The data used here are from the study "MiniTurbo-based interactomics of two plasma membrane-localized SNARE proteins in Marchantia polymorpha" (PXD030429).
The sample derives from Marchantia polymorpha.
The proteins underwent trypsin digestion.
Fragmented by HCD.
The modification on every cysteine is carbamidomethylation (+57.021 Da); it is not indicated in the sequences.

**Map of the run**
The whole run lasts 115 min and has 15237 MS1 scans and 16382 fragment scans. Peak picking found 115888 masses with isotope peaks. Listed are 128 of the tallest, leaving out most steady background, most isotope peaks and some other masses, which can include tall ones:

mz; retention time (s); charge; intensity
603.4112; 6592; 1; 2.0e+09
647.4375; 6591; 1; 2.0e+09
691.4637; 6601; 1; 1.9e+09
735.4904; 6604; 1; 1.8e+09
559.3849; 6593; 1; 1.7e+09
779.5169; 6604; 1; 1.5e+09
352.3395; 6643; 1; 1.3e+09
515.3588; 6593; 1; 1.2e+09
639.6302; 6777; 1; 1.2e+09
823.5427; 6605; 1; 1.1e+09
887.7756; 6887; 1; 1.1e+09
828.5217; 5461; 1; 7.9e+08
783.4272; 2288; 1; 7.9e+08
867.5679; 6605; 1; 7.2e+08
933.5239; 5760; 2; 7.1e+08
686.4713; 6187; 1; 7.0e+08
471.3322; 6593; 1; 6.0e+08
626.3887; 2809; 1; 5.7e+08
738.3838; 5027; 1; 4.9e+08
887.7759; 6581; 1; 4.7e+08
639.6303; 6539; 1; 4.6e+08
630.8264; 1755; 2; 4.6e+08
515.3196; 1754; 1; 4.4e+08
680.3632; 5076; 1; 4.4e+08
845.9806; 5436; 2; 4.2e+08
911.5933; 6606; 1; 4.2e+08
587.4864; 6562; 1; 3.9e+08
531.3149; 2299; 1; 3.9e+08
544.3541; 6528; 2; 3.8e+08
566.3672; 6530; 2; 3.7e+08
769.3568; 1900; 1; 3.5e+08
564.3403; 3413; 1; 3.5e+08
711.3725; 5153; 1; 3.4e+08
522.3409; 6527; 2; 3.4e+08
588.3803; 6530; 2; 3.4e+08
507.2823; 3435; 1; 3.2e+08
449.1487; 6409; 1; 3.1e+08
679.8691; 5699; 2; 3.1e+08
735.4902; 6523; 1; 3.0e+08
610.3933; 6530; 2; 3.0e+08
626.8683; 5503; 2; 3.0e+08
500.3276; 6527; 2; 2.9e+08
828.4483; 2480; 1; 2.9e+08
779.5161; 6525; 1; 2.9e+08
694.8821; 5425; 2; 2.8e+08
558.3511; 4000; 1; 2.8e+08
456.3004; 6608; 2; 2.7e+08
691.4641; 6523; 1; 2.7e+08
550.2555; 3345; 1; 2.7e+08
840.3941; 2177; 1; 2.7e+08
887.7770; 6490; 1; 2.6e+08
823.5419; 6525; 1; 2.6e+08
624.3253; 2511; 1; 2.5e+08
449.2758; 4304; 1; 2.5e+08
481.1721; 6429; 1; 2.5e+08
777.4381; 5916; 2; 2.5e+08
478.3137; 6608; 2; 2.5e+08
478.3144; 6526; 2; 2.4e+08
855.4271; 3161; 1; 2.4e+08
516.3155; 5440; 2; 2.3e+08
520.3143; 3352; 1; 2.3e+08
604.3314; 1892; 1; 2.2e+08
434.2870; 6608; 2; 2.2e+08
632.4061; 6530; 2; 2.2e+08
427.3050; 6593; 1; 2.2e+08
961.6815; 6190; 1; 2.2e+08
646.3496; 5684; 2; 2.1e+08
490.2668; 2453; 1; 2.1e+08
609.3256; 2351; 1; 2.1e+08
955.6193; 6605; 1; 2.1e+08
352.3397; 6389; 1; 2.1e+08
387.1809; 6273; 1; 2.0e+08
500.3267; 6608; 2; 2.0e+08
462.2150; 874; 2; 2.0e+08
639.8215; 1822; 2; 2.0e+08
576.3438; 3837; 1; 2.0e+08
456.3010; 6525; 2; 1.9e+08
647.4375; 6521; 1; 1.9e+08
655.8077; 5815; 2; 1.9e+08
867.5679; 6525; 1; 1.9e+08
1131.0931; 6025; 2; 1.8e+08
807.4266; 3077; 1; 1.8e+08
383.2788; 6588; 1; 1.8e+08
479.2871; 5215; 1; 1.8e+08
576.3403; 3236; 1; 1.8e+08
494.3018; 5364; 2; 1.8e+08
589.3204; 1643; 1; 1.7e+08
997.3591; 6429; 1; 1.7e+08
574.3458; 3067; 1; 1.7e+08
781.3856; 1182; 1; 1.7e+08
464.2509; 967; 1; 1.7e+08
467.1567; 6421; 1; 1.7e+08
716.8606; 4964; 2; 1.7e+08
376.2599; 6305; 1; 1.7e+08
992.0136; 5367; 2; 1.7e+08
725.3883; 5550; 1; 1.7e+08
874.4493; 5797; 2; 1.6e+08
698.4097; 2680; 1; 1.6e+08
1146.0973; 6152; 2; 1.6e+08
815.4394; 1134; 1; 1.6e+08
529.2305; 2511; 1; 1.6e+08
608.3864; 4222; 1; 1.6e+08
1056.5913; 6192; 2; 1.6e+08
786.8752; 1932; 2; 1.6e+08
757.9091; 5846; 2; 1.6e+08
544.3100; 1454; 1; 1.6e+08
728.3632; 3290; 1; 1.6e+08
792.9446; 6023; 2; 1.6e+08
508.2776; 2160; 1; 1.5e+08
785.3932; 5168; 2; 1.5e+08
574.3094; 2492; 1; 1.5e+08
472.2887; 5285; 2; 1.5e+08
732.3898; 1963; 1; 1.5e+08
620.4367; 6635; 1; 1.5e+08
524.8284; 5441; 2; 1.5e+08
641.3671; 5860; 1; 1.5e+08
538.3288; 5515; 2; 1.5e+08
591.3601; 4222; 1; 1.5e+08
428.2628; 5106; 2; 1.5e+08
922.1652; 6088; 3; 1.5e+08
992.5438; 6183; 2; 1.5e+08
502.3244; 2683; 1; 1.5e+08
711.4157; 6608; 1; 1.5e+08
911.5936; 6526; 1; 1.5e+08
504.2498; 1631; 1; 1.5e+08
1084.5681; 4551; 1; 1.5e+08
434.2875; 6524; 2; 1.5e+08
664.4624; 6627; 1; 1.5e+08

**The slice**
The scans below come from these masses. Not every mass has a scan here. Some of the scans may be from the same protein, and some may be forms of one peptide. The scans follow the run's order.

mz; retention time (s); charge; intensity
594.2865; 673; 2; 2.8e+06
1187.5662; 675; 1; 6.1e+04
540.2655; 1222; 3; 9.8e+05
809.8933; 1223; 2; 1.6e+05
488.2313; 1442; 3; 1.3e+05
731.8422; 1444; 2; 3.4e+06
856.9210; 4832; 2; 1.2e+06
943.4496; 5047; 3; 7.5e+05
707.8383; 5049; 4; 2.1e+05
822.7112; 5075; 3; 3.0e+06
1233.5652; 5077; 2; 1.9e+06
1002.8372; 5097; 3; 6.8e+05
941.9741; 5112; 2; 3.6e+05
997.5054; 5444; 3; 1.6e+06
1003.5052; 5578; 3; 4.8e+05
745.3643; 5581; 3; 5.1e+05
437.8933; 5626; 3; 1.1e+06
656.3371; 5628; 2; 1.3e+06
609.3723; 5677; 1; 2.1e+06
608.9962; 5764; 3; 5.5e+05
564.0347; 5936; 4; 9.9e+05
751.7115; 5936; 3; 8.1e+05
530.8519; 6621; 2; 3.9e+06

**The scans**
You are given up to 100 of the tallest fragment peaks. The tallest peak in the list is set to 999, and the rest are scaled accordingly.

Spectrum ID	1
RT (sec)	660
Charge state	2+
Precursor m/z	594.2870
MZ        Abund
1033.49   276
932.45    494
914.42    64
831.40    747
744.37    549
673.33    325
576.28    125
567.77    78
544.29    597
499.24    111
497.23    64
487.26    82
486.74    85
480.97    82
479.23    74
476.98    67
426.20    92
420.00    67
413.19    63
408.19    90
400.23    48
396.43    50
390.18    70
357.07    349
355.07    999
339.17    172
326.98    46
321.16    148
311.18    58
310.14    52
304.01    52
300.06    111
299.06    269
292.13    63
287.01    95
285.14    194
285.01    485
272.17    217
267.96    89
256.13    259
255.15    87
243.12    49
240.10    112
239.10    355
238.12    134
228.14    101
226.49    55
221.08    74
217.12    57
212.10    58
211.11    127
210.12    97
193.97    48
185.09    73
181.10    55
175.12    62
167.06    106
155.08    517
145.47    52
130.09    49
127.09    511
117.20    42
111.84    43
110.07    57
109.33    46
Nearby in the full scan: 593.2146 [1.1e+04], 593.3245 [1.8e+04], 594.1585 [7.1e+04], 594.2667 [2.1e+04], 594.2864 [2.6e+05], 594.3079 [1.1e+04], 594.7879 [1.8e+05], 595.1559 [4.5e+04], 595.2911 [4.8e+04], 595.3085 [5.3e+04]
Leading candidate: GPTTSAEGSQPR [firm, 99%]
Peak annotations: 175.12 = y1+, 272.17 = y2+, 400.23 = y3+, 487.26 = y4+, 544.29 = y5+, 673.33 = y6+, 744.37 = y7+, 831.40 = y8+, 932.45 = y9+, 1033.49 = y10+, 155.08 = b2+, 256.13 = b3+, 255.15 = y2-NH3+, 238.12 = b3-H2O+, 339.17 = b4-H2O+, 426.20 = b5-H2O+, 497.23 = b6-H2O+, 127.09 = a2+, 228.14 = a3+

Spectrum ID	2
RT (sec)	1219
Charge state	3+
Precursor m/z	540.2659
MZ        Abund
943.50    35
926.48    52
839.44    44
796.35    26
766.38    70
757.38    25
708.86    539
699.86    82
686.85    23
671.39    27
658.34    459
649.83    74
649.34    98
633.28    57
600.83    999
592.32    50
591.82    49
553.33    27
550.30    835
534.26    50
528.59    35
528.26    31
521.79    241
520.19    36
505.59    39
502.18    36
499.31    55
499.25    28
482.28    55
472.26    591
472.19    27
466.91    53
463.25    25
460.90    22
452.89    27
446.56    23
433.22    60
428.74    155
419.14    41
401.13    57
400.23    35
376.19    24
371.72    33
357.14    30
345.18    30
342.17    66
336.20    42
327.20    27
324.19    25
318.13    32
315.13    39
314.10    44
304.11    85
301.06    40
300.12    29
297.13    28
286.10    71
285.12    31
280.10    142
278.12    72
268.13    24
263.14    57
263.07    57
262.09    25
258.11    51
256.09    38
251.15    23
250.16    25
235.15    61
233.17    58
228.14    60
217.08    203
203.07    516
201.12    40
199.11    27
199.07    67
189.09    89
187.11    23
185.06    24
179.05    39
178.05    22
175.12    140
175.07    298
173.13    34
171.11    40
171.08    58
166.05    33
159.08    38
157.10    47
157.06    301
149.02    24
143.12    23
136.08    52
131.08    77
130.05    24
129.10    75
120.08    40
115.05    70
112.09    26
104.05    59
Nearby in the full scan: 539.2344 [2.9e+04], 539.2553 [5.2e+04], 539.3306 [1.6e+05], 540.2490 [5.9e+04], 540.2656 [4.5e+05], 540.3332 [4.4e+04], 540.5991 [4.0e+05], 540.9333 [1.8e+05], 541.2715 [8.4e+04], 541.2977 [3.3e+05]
Leading candidate: SDTDTGVSGGATAPARR [firm, 99%]
Peak annotations: 175.12 = y1+, 499.31 = y4+, 250.16 = y4++, 671.39 = y6+, 336.20 = y6++, 371.72 = y7++, 428.74 = y9++, 472.26 = y10++, 521.79 = y11++, 550.30 = y12++, 600.83 = y13++, 658.34 = y14++, 708.86 = y15++, 766.38 = y16++, 203.07 = b2+, 304.11 = b3+, 419.14 = b4+, 520.19 = b5+, 482.28 = y4-NH3+, 553.33 = y5-NH3+, 839.44 = y9-NH3+, 926.48 = y10-NH3+, 463.25 = y10-H2O++, 591.82 = y13-H2O++, 592.32 = y13-NH3++, 649.34 = y14-H2O++, 649.83 = y14-NH3++, 699.86 = y15-H2O++, 757.38 = y16-H2O++, 185.06 = b2-H2O+, 286.10 = b3-H2O+, 401.13 = b4-H2O+, 502.18 = b5-H2O+, 175.07 = a2+, 534.26 = precursor-H2O+++, 115.05 = internal-GG, 129.10 = internal-GV-CO, 131.08 = internal-TG-CO, 157.10 = internal-GV, 159.08 = internal-TG, 187.11 = internal-VS, 189.09 = internal-DT-CO, 199.07 = internal-DT-H2O, 217.08 = internal-DT, 300.12 = internal-TDT-H2O, 318.13 = internal-TDT, 345.18 = internal-TGVS, 112.09 = R-NH3 immonium

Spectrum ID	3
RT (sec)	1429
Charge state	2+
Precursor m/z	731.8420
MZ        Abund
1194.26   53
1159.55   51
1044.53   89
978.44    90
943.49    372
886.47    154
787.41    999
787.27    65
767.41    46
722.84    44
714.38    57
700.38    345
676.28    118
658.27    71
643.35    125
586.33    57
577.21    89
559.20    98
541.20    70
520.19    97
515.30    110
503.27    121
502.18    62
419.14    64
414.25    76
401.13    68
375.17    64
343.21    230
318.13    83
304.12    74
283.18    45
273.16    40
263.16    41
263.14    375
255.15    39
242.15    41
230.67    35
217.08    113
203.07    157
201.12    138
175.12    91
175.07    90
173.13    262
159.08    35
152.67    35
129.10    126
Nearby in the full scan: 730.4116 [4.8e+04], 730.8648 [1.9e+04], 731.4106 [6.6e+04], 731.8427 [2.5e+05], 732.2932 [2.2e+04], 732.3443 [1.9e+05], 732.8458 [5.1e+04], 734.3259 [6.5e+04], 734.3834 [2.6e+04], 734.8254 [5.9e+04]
Relative to scan 2, this peptide measures about 156.11 Da lighter. Shared peaks include that scan's b2+, b3+, b4+, b5+ and y1+. Moved by the same mass: that scan's y4+ to 343.21 (y3+ here), y6+ to 515.30 (y5+ here).
Leading candidate: SDTDTGVSGGATAPAR [firm, 99%]
Peak annotations: 175.12 = y1+, 343.21 = y3+, 414.25 = y4+, 515.30 = y5+, 586.33 = y6+, 643.35 = y7+, 700.38 = y8+, 787.41 = y9+, 886.47 = y10+, 943.49 = y11+, 1044.53 = y12+, 1159.55 = y13+, 203.07 = b2+, 304.12 = b3+, 419.14 = b4+, 520.19 = b5+, 577.21 = b6+, 676.28 = b7+, 401.13 = b4-H2O+, 502.18 = b5-H2O+, 559.20 = b6-H2O+, 658.27 = b7-H2O+, 175.07 = a2+, 722.84 = precursor-H2O++, 159.08 = internal-TG, 217.08 = internal-DT, 318.13 = internal-TDT

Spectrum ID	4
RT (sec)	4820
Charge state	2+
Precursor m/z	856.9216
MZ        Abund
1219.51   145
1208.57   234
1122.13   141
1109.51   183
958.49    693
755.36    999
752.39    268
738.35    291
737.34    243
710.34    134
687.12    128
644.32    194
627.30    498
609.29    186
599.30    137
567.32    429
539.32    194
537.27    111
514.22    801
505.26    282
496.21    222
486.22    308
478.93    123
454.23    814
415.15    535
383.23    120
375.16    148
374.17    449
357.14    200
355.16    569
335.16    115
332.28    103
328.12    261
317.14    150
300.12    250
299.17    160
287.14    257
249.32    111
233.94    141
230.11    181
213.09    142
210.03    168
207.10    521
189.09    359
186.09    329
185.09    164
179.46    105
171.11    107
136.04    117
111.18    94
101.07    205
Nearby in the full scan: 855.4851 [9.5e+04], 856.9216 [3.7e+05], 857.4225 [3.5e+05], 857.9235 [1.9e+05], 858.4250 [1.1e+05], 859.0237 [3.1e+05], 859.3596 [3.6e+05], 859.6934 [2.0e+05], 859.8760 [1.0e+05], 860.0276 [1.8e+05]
Leading candidate: SPDDVLQPEQVIGQTS [firm, 99%]
Peak annotations: 207.10 = y2+, 335.16 = y3+, 505.26 = y5+, 958.49 = y9+, 185.09 = b2+, 300.12 = b3+, 415.15 = b4+, 514.22 = b5+, 627.30 = b6+, 755.36 = b7+, 1109.51 = b10+, 1208.57 = b11+, 189.09 = y2-H2O+, 317.14 = y3-H2O+, 374.17 = y4-H2O+, 496.21 = b5-H2O+, 609.29 = b6-H2O+, 737.34 = b7-H2O+, 486.22 = a5+, 599.30 = a6+, 171.11 = internal-IG, 186.09 = internal-GQ, 213.09 = internal-PD, 230.11 = internal-QT, 287.14 = internal-GQT, 299.17 = internal-IGQ, 328.12 = internal-PDD, 355.16 = internal-QPE, 454.23 = internal-PEQV, 567.32 = internal-PEQVI, 101.07 = Q immonium

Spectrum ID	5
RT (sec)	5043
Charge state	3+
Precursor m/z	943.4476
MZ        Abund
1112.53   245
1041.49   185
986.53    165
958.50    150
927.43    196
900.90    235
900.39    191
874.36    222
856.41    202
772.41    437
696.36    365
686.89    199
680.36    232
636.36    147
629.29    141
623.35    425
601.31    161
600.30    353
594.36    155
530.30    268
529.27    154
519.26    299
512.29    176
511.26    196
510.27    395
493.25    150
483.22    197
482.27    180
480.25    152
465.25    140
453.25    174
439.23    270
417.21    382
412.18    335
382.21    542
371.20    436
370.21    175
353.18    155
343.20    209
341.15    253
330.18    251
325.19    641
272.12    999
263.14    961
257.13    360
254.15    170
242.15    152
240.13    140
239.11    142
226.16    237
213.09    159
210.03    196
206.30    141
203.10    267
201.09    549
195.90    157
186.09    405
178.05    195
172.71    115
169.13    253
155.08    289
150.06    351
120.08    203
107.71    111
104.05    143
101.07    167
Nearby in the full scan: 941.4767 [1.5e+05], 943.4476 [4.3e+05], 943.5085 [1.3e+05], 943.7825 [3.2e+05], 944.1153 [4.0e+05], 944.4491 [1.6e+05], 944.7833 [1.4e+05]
Leading candidate: AEAVSAAQQANAEMNNQAASVGPVQGAIM [good, 90%]
Peak annotations: 150.06 = y1+, 263.14 = y2+, 519.26 = y5+, 772.41 = y8+, 958.50 = y10+, 201.09 = b2+, 272.12 = b3+, 371.20 = b4+, 529.27 = b6+, 600.30 = b7+, 856.41 = b9+, 1041.49 = b11+, 1112.53 = b12+, 601.31 = y6-NH3+, 353.18 = b4-H2O+, 511.26 = b6-H2O+, 343.20 = a4+, 242.15 = internal-GAI, 254.15 = internal-VGP, 257.13 = internal-ANA, 325.19 = internal-PVQ, 370.21 = internal-QGAI, 382.21 = internal-GPVQ, 453.25 = internal-PVQGA, 101.07 = Q immonium, 104.05 = M immonium

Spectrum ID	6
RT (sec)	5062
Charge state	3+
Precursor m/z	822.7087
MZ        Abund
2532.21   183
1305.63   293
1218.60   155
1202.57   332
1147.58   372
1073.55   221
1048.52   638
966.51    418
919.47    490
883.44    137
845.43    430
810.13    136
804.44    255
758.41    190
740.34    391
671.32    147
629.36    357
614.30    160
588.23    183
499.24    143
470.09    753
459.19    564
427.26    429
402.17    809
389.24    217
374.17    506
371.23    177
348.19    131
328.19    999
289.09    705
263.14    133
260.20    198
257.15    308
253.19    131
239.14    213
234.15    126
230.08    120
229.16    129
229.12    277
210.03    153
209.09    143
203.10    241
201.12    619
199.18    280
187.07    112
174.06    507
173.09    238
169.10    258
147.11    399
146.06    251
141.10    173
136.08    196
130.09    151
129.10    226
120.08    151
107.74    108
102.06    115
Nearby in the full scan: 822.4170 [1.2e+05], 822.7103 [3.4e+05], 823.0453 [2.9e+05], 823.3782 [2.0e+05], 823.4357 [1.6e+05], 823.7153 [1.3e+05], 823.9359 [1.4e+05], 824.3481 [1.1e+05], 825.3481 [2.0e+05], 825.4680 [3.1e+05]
Leading candidate: [+42.0106]-MDIGESSVDNASAVEDGGTTVEIK [firm, 99%]
Peak annotations: 147.11 = y1+, 260.20 = y2+, 389.24 = y3+, 804.44 = y8+, 919.47 = y9+, 1048.52 = y10+, 1147.58 = y11+, 1218.60 = y12+, 1305.63 = y13+, 174.06 = b1+, 289.09 = b2+, 402.17 = b3+, 459.19 = b4+, 588.23 = b5+, 129.10 = y1-H2O+, 130.09 = y1-NH3+, 371.23 = y3-H2O+, 146.06 = a1+, 374.17 = a3+, 201.12 = internal-TV, 203.10 = internal-TT, 229.12 = internal-DI, 102.06 = E immonium

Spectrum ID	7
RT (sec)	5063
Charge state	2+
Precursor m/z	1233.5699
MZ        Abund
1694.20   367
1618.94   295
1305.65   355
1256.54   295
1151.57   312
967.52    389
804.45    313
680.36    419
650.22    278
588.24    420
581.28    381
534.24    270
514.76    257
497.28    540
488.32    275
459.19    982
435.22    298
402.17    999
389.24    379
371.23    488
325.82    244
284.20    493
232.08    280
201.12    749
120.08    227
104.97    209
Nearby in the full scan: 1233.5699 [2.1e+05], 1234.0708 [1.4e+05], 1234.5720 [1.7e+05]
Same neutral mass as scan 6, at another charge and at about the same time. The peaks in common include that scan's b3+, b4+, b5+, y3+, y8+ and y13+.
Leading candidate: [+42.0106]-MDIGESSVDNASAVEDGGTTVEIK [good, 90%]
Peak annotations: 389.24 = y3+, 488.32 = y4+, 804.45 = y8+, 1305.65 = y13+, 402.17 = b3+, 459.19 = b4+, 588.24 = b5+, 371.23 = y3-H2O+, 201.12 = internal-TV

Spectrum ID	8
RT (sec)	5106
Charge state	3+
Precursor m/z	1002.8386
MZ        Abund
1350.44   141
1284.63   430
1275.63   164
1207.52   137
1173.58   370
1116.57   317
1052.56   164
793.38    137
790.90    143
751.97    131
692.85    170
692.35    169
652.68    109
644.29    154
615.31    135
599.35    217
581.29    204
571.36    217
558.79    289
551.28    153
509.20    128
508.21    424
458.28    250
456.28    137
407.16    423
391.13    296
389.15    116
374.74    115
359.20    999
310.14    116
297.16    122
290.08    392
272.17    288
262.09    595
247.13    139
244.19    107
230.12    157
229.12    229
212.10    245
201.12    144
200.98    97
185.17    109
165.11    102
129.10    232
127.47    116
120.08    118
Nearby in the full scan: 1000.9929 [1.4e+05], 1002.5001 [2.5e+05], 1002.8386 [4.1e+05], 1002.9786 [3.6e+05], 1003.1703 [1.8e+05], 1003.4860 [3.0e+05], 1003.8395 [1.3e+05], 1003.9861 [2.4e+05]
Leading candidate: QTPPPPPISTGQEAGTATTGPSDM[+15.9949]VIVSPR selected as M+1 [tentative, 60%]
Peak annotations: 272.17 = y2+, 359.20 = y3+, 458.28 = y4+, 571.36 = y5+, 1116.57 = y10+, 558.79 = y10++, 1173.58 = y11+, 230.12 = b2+, 212.10 = b2-H2O+, 310.14 = b3-NH3+, 599.35 = internal-PPPPPI

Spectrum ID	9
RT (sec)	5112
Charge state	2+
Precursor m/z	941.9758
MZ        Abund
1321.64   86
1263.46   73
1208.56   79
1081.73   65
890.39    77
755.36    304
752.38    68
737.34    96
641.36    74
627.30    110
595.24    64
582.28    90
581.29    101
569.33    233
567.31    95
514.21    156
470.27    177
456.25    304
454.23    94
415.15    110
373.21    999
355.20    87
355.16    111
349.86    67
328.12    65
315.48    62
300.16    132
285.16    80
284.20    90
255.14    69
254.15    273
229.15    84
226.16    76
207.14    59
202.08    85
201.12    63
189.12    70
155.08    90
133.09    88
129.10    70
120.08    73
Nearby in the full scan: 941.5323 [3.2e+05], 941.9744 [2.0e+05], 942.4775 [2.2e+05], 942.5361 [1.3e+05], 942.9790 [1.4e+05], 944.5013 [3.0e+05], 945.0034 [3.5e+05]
Relative to scan 4, the neutral mass is about 170.11 Da heavier. Recurring here: scan 4's b4+, b5+, b6+, b7+ and b11+.
Leading candidate: SPDDVLQPEQVIGQTSVA [good, 90%]
Peak annotations: 189.12 = y2+, 415.15 = b4+, 514.21 = b5+, 627.30 = b6+, 755.36 = b7+, 1208.56 = b11+, 1321.64 = b12+, 737.34 = b7-H2O+

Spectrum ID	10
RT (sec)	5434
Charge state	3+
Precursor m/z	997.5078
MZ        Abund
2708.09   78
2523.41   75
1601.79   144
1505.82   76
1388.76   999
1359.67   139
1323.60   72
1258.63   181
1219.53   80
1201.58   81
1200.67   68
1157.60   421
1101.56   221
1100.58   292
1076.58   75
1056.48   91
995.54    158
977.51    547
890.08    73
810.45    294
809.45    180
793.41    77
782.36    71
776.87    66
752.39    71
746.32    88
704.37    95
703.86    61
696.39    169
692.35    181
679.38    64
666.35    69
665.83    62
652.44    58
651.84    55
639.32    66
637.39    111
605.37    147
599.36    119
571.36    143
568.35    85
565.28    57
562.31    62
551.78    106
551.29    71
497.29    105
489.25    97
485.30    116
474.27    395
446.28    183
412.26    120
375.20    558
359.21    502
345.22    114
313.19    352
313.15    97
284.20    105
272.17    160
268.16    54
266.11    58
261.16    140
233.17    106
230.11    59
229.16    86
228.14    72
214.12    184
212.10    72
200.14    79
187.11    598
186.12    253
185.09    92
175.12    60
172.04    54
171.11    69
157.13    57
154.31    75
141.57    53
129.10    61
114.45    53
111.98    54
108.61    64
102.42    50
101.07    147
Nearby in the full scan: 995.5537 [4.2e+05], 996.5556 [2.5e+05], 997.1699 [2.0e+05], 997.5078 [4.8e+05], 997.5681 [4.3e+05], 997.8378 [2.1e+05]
Leading candidate: QTPPPPPISTGQEAGTATTGPSDMVIVSPR selected as M+1 [good, 90%]
Peak annotations: 175.12 = y1+, 272.17 = y2+, 359.21 = y3+, 571.36 = y5+, 1100.58 = y10+, 1157.60 = y11+, 1258.63 = y12+, 230.11 = b2+, 212.10 = b2-H2O+, 810.45 = b8-H2O+, 101.07 = a1+, 599.36 = internal-PPPPPI

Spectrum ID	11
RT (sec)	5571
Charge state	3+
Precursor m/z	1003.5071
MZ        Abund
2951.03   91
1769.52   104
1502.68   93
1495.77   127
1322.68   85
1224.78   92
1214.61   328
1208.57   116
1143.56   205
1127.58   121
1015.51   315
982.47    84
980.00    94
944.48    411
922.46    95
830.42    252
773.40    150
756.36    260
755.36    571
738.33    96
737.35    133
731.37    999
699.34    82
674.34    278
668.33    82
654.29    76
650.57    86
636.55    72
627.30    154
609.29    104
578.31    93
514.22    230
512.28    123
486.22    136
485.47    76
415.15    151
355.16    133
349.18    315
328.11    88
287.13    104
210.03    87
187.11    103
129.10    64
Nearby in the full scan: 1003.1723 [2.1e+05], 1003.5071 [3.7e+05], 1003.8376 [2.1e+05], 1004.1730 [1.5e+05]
Leading candidate: SPDDVLQPEQVIGQTSVAQANVGPEVSSR selected as M+1 [good, 85%]
Peak annotations: 349.18 = y3+, 674.34 = y6+, 731.37 = y7+, 830.42 = y8+, 944.48 = y9+, 1015.51 = y10+, 1143.56 = y11+, 1214.61 = y12+, 415.15 = b4+, 514.22 = b5+, 627.30 = b6+, 755.36 = b7+, 1208.57 = b11+, 609.29 = b6-H2O+, 737.35 = b7-H2O+, 738.33 = b7-NH3+, 486.22 = a5+, 187.11 = internal-SV, 287.13 = internal-GQT, 328.11 = internal-PDD, 355.16 = internal-QPE, 668.33 = internal-PDDVLQ

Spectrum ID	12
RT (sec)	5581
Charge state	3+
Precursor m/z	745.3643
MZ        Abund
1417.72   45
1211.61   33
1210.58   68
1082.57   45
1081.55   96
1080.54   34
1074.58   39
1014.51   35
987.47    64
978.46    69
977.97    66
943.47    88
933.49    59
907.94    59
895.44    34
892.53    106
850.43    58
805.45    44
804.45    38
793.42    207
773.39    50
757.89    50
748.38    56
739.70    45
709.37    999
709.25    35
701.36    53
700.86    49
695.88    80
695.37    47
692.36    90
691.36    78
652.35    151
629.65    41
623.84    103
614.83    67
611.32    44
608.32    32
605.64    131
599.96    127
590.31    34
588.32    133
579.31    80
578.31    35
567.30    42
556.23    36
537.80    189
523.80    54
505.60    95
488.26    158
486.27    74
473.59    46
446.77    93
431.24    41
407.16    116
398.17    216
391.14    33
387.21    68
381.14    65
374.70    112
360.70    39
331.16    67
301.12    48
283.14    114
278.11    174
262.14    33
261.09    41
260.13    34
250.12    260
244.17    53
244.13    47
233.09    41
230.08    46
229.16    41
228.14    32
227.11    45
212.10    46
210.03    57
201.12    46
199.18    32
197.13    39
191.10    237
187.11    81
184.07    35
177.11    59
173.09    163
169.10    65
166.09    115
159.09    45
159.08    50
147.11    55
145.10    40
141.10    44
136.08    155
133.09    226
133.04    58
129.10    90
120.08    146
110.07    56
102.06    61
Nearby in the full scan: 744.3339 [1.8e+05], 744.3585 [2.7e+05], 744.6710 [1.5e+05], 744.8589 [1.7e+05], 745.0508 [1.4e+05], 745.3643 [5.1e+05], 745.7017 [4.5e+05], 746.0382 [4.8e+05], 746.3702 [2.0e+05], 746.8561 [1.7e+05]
Leading candidate: SRPAAGAHINVTAGNPANDASATA [good, 90%]
Peak annotations: 191.10 = y2+, 262.14 = y3+, 611.32 = b7+, 748.38 = b8+, 374.70 = b8++, 431.24 = b9++, 488.26 = b10++, 1074.58 = b11+, 537.80 = b11++, 588.32 = b12++, 623.84 = b13++, 652.35 = b14++, 1417.72 = b15+, 709.37 = b15++, 757.89 = b16++, 793.42 = b17++, 850.43 = b18++, 907.94 = b19++, 943.47 = b20++, 173.09 = y2-H2O+, 244.13 = y3-H2O+, 331.16 = y4-H2O+, 987.47 = y22-NH3++, 227.11 = b2-NH3+, 579.31 = b12-H2O++, 614.83 = b13-H2O++, 700.86 = b15-NH3++, 977.97 = b21-H2O++, 978.46 = b21-NH3++, 739.70 = precursor-NH3+++, 141.10 = internal-PA-CO, 159.08 = internal-AS, 169.10 = internal-PA, 201.12 = internal-VT, 212.10 = internal-NP, 228.14 = internal-IN, 230.08 = internal-ND, 283.14 = internal-NPA, 301.12 = internal-AND, 398.17 = internal-PAND, 556.23 = internal-PANDAS, 110.07 = H immonium, 701.36 = b15-NH3++ M+1

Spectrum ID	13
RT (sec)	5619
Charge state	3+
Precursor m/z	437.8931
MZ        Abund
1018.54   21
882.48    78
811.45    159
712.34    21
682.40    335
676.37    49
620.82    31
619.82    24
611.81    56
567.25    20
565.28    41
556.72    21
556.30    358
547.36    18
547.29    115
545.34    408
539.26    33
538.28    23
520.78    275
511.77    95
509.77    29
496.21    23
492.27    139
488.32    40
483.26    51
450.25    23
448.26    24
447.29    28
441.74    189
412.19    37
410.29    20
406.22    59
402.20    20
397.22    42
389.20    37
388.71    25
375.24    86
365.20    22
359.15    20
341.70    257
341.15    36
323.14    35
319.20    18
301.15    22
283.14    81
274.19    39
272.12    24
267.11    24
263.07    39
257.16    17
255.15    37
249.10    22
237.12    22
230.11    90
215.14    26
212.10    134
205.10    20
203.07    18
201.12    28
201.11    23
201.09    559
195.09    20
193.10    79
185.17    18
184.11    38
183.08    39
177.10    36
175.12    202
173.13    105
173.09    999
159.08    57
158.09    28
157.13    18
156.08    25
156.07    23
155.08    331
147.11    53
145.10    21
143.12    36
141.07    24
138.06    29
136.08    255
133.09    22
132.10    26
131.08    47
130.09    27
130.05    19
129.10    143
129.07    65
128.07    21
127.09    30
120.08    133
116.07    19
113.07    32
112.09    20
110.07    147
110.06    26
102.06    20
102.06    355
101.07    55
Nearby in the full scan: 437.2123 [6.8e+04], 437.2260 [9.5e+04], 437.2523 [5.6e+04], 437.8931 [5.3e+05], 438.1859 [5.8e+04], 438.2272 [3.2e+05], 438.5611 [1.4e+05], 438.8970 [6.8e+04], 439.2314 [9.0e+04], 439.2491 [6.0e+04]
Leading candidate: AEAGTAEHGLTVR [firm, 99%]
Peak annotations: 175.12 = y1+, 274.19 = y2+, 375.24 = y3+, 488.32 = y4+, 545.34 = y5+, 682.40 = y6+, 341.70 = y6++, 811.45 = y7+, 406.22 = y7++, 882.48 = y8+, 441.74 = y8++, 492.27 = y9++, 520.78 = y10++, 556.30 = y11++, 620.82 = y12++, 201.09 = b2+, 272.12 = b3+, 158.09 = y1-NH3+, 257.16 = y2-NH3+, 397.22 = y7-H2O++, 483.26 = y9-H2O++, 511.77 = y10-H2O++, 547.29 = y11-H2O++, 611.81 = y12-H2O++, 183.08 = b2-H2O+, 412.19 = b5-H2O+, 173.09 = a2+, 101.07 = internal-AG-CO, 129.07 = internal-AG, 131.08 = internal-GT-CO, 141.07 = internal-GT-H2O, 159.08 = internal-GT, 173.13 = internal-TV-CO, 195.09 = internal-HG, 201.12 = internal-TV, 212.10 = internal-AGT-H2O, 215.14 = internal-LT, 230.11 = internal-AGT, 249.10 = internal-EH-H2O, 267.11 = internal-EH, 301.15 = internal-AGTA, 359.15 = internal-EAGT, 102.06 = E immonium, 110.07 = H immonium, 112.09 = R-NH3 immonium

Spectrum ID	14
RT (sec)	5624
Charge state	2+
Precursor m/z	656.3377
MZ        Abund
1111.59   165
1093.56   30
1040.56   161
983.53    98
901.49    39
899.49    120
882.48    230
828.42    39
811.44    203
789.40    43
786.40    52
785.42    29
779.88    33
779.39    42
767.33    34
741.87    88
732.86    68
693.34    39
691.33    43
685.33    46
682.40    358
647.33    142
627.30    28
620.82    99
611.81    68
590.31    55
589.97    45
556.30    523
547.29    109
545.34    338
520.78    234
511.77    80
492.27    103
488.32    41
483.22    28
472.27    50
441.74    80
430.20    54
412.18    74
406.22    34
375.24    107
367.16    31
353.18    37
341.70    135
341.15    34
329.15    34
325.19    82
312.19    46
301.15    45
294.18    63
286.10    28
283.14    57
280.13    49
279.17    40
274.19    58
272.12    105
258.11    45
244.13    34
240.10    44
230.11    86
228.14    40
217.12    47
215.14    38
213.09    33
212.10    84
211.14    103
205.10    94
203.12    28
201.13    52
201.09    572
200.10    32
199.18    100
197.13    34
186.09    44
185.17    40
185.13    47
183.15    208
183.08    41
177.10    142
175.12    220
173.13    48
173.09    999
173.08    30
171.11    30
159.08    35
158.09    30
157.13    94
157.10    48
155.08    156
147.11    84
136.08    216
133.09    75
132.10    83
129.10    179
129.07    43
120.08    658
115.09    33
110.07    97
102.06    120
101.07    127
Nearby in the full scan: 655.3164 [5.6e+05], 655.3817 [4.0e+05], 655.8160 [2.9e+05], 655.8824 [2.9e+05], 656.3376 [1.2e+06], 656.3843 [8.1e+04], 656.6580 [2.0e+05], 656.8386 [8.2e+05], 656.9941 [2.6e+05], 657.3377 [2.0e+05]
Same neutral mass as scan 13, in a different charge state and at about the same time. Shared peaks include that scan's y7+, y7++, y8+, y8++, y9++, y10++, y11++ and y12++.
Leading candidate: AEAGTAEHGLTVR [firm, 99%]
Peak annotations: 175.12 = y1+, 274.19 = y2+, 375.24 = y3+, 488.32 = y4+, 545.34 = y5+, 682.40 = y6+, 341.70 = y6++, 811.44 = y7+, 406.22 = y7++, 882.48 = y8+, 441.74 = y8++, 983.53 = y9+, 492.27 = y9++, 1040.56 = y10+, 520.78 = y10++, 1111.59 = y11+, 556.30 = y11++, 620.82 = y12++, 201.09 = b2+, 272.12 = b3+, 329.15 = b4+, 430.20 = b5+, 767.33 = b8+, 158.09 = y1-NH3+, 511.77 = y10-H2O++, 547.29 = y11-H2O++, 611.81 = y12-H2O++, 183.08 = b2-H2O+, 412.18 = b5-H2O+, 483.22 = b6-H2O+, 173.09 = a2+, 244.13 = a3+, 301.15 = a4+, 647.33 = precursor-H2O++, 101.07 = internal-AG-CO, 129.07 = internal-AG, 159.08 = internal-GT, 171.11 = internal-GL, 173.13 = internal-TV-CO, 197.13 = internal-LT-H2O, 201.13 = internal-TV, 212.10 = internal-AGT-H2O, 215.14 = internal-LT, 230.11 = internal-AGT, 240.10 = internal-EAG-H2O, 258.11 = internal-EAG, 102.06 = E immonium, 110.07 = H immonium

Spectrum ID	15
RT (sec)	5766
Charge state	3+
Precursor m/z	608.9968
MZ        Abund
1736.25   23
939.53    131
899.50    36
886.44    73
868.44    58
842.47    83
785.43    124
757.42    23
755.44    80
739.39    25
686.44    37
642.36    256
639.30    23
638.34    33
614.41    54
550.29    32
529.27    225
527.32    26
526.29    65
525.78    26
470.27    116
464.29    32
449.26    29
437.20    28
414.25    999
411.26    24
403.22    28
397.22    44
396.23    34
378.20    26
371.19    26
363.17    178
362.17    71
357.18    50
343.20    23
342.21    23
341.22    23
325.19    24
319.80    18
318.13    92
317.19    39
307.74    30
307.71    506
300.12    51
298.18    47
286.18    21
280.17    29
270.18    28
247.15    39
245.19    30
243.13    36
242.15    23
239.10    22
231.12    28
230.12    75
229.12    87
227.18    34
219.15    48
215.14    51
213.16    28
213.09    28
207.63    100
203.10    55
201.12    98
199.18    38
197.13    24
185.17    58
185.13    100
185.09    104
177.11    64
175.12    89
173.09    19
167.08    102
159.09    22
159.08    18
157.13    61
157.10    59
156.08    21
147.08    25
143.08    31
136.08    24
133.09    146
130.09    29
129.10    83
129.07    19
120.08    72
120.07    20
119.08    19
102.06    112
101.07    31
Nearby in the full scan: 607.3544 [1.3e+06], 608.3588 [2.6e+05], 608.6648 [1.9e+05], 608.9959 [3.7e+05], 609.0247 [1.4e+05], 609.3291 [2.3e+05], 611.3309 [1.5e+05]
Leading candidate: LATQLETEPSLLDPAAR [firm, 99%]
Peak annotations: 175.12 = y1+, 317.19 = y3+, 414.25 = y4+, 207.63 = y4++, 529.27 = y5+, 642.36 = y6+, 755.44 = y7+, 842.47 = y8+, 939.53 = y9+, 470.27 = y9++, 185.13 = b2+, 286.18 = b3+, 527.32 = b5+, 757.42 = b7+, 886.44 = b8+, 397.22 = y4-NH3+, 525.78 = y10-H2O++, 396.23 = b4-H2O+, 638.34 = b6-H2O+, 739.39 = b7-H2O+, 868.44 = b8-H2O+, 157.13 = a2+, 143.08 = internal-AA, 157.10 = internal-PS-CO, 167.08 = internal-PS-H2O, 173.09 = internal-AT, 185.09 = internal-PS, 199.18 = internal-LL-CO, 201.12 = internal-SL, 213.09 = internal-DP, 215.14 = internal-LE-CO, 227.18 = internal-LL, 229.12 = internal-LD, 230.12 = internal-TQ, 242.15 = internal-QL, 243.13 = internal-LE, 280.17 = internal-PSL-H2O, 298.18 = internal-PSL, 342.21 = internal-LLD, 371.19 = internal-QLE, 411.26 = internal-PSLL, 526.29 = internal-PSLLD, 101.07 = Q immonium, 102.06 = E immonium

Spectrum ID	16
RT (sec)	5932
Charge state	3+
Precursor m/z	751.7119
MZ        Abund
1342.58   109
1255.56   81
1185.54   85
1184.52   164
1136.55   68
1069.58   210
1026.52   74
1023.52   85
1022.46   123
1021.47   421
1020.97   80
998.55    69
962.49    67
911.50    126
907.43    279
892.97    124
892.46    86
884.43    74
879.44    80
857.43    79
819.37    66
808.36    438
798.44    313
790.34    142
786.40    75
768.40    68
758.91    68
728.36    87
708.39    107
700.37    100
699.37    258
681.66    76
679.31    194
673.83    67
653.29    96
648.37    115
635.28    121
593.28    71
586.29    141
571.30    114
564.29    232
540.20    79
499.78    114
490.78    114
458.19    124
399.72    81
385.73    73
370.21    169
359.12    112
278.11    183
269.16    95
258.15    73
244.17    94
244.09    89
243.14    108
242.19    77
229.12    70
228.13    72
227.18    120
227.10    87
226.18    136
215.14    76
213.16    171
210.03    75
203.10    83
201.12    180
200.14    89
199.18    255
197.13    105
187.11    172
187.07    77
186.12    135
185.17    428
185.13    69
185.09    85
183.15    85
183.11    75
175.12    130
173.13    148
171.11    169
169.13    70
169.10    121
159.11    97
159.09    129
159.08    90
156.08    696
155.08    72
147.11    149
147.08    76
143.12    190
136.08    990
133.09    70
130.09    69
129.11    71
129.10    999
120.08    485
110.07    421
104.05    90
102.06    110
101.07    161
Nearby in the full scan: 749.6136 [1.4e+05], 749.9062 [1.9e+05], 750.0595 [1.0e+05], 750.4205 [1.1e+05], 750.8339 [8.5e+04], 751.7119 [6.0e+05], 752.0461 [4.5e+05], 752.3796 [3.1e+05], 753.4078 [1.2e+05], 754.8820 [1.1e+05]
Leading candidate: VLKDDQVLSAYNVEDGHTLH [firm, 99%]
Peak annotations: 156.08 = y1+, 269.16 = y2+, 370.21 = y3+, 564.29 = y5+, 679.31 = y6+, 808.36 = y7+, 907.43 = y8+, 1021.47 = y9+, 1184.52 = y10+, 1255.56 = y11+, 1342.58 = y12+, 728.36 = y13++, 1020.97 = y18++, 213.16 = b2+, 571.30 = b5+, 699.37 = b6+, 798.44 = b7+, 399.72 = b7++, 998.55 = b9+, 499.78 = b9++, 1069.58 = b10+, 790.34 = y7-H2O+, 490.78 = b9-H2O++, 185.17 = a2+, 159.08 = internal-SA, 173.13 = internal-LS-CO, 183.11 = internal-LS-H2O, 197.13 = internal-TL-H2O, 200.14 = internal-QV-CO, 201.12 = internal-LS, 215.14 = internal-TL, 228.13 = internal-QV, 229.12 = internal-VE, 242.19 = internal-LK, 244.09 = internal-DQ, 278.11 = internal-YN, 359.12 = internal-DDQ, 458.19 = internal-DDQV, 101.07 = Q immonium, 102.06 = E immonium, 110.07 = H immonium, 136.08 = Y immonium

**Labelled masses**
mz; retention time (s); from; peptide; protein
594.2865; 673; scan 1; GPTTSAEGSQPR; Ubiquitin-like domain-containing protein (A0AAF6C1J3)
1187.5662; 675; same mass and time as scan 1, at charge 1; GPTTSAEGSQPR; Ubiquitin-like domain-containing protein (A0AAF6C1J3)
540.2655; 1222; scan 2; SDTDTGVSGGATAPARR; Ubiquitin-like domain-containing protein (A0AAF6C1J3)
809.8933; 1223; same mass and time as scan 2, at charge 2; SDTDTGVSGGATAPARR; Ubiquitin-like domain-containing protein (A0AAF6C1J3)
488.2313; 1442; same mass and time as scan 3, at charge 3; SDTDTGVSGGATAPAR; Ubiquitin-like domain-containing protein (A0AAF6C1J3)
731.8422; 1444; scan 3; SDTDTGVSGGATAPAR; Ubiquitin-like domain-containing protein (A0AAF6C1J3)
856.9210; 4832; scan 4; SPDDVLQPEQVIGQTS; Ubiquitin-like domain-containing protein (A0AAF6C1J3)
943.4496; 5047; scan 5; AEAVSAAQQANAEMNNQAASVGPVQGAIM; Ubiquitin-like domain-containing protein (A0AAF6C1J3)
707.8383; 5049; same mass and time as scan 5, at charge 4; AEAVSAAQQANAEMNNQAASVGPVQGAIM; Ubiquitin-like domain-containing protein (A0AAF6C1J3)
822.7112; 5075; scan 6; [+42.0106]-MDIGESSVDNASAVEDGGTTVEIK; Ubiquitin-like domain-containing protein (A0AAF6C1J3)
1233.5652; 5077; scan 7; [+42.0106]-MDIGESSVDNASAVEDGGTTVEIK; Ubiquitin-like domain-containing protein (A0AAF6C1J3)
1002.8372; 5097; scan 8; QTPPPPPISTGQEAGTATTGPSDM[+15.9949]VIVSPR selected as M+1 (uncertain); Ubiquitin-like domain-containing protein (A0AAF6C1J3), if the peptide is right
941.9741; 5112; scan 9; SPDDVLQPEQVIGQTSVA; Ubiquitin-like domain-containing protein (A0AAF6C1J3)
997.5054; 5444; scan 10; QTPPPPPISTGQEAGTATTGPSDMVIVSPR selected as M+1; Ubiquitin-like domain-containing protein (A0AAF6C1J3)
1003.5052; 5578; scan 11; SPDDVLQPEQVIGQTSVAQANVGPEVSSR selected as M+1; Ubiquitin-like domain-containing protein (A0AAF6C1J3)
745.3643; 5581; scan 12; SRPAAGAHINVTAGNPANDASATA; Ubiquitin-like domain-containing protein (A0AAF6C1J3)
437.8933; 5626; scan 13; AEAGTAEHGLTVR; Ubiquitin-like domain-containing protein (A0AAF6C1J3)
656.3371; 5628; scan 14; AEAGTAEHGLTVR; Ubiquitin-like domain-containing protein (A0AAF6C1J3)
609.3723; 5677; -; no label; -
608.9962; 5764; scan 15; LATQLETEPSLLDPAAR; Ubiquitin-like domain-containing protein (A0AAF6C1J3)
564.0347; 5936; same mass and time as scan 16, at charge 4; VLKDDQVLSAYNVEDGHTLH; Ubiquitin-like domain-containing protein (A0AAF6C1J3)
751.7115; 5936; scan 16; VLKDDQVLSAYNVEDGHTLH; Ubiquitin-like domain-containing protein (A0AAF6C1J3)
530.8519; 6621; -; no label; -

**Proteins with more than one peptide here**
- Scans 1, 2, 3, 4, 5, 6, 7, 9, 10, 11, 12, 13, 14, 15 and 16: 13 peptides of Ubiquitin-like domain-containing protein (Mp_7g19730, A0AAF6C1J3). These scans cover residues 1-24, 69-88, 93-122, 344-360, 389-405, 552-564, 570-598, 613-636 and 811-851 of its 1326 residues. Scan 8 may belong here too.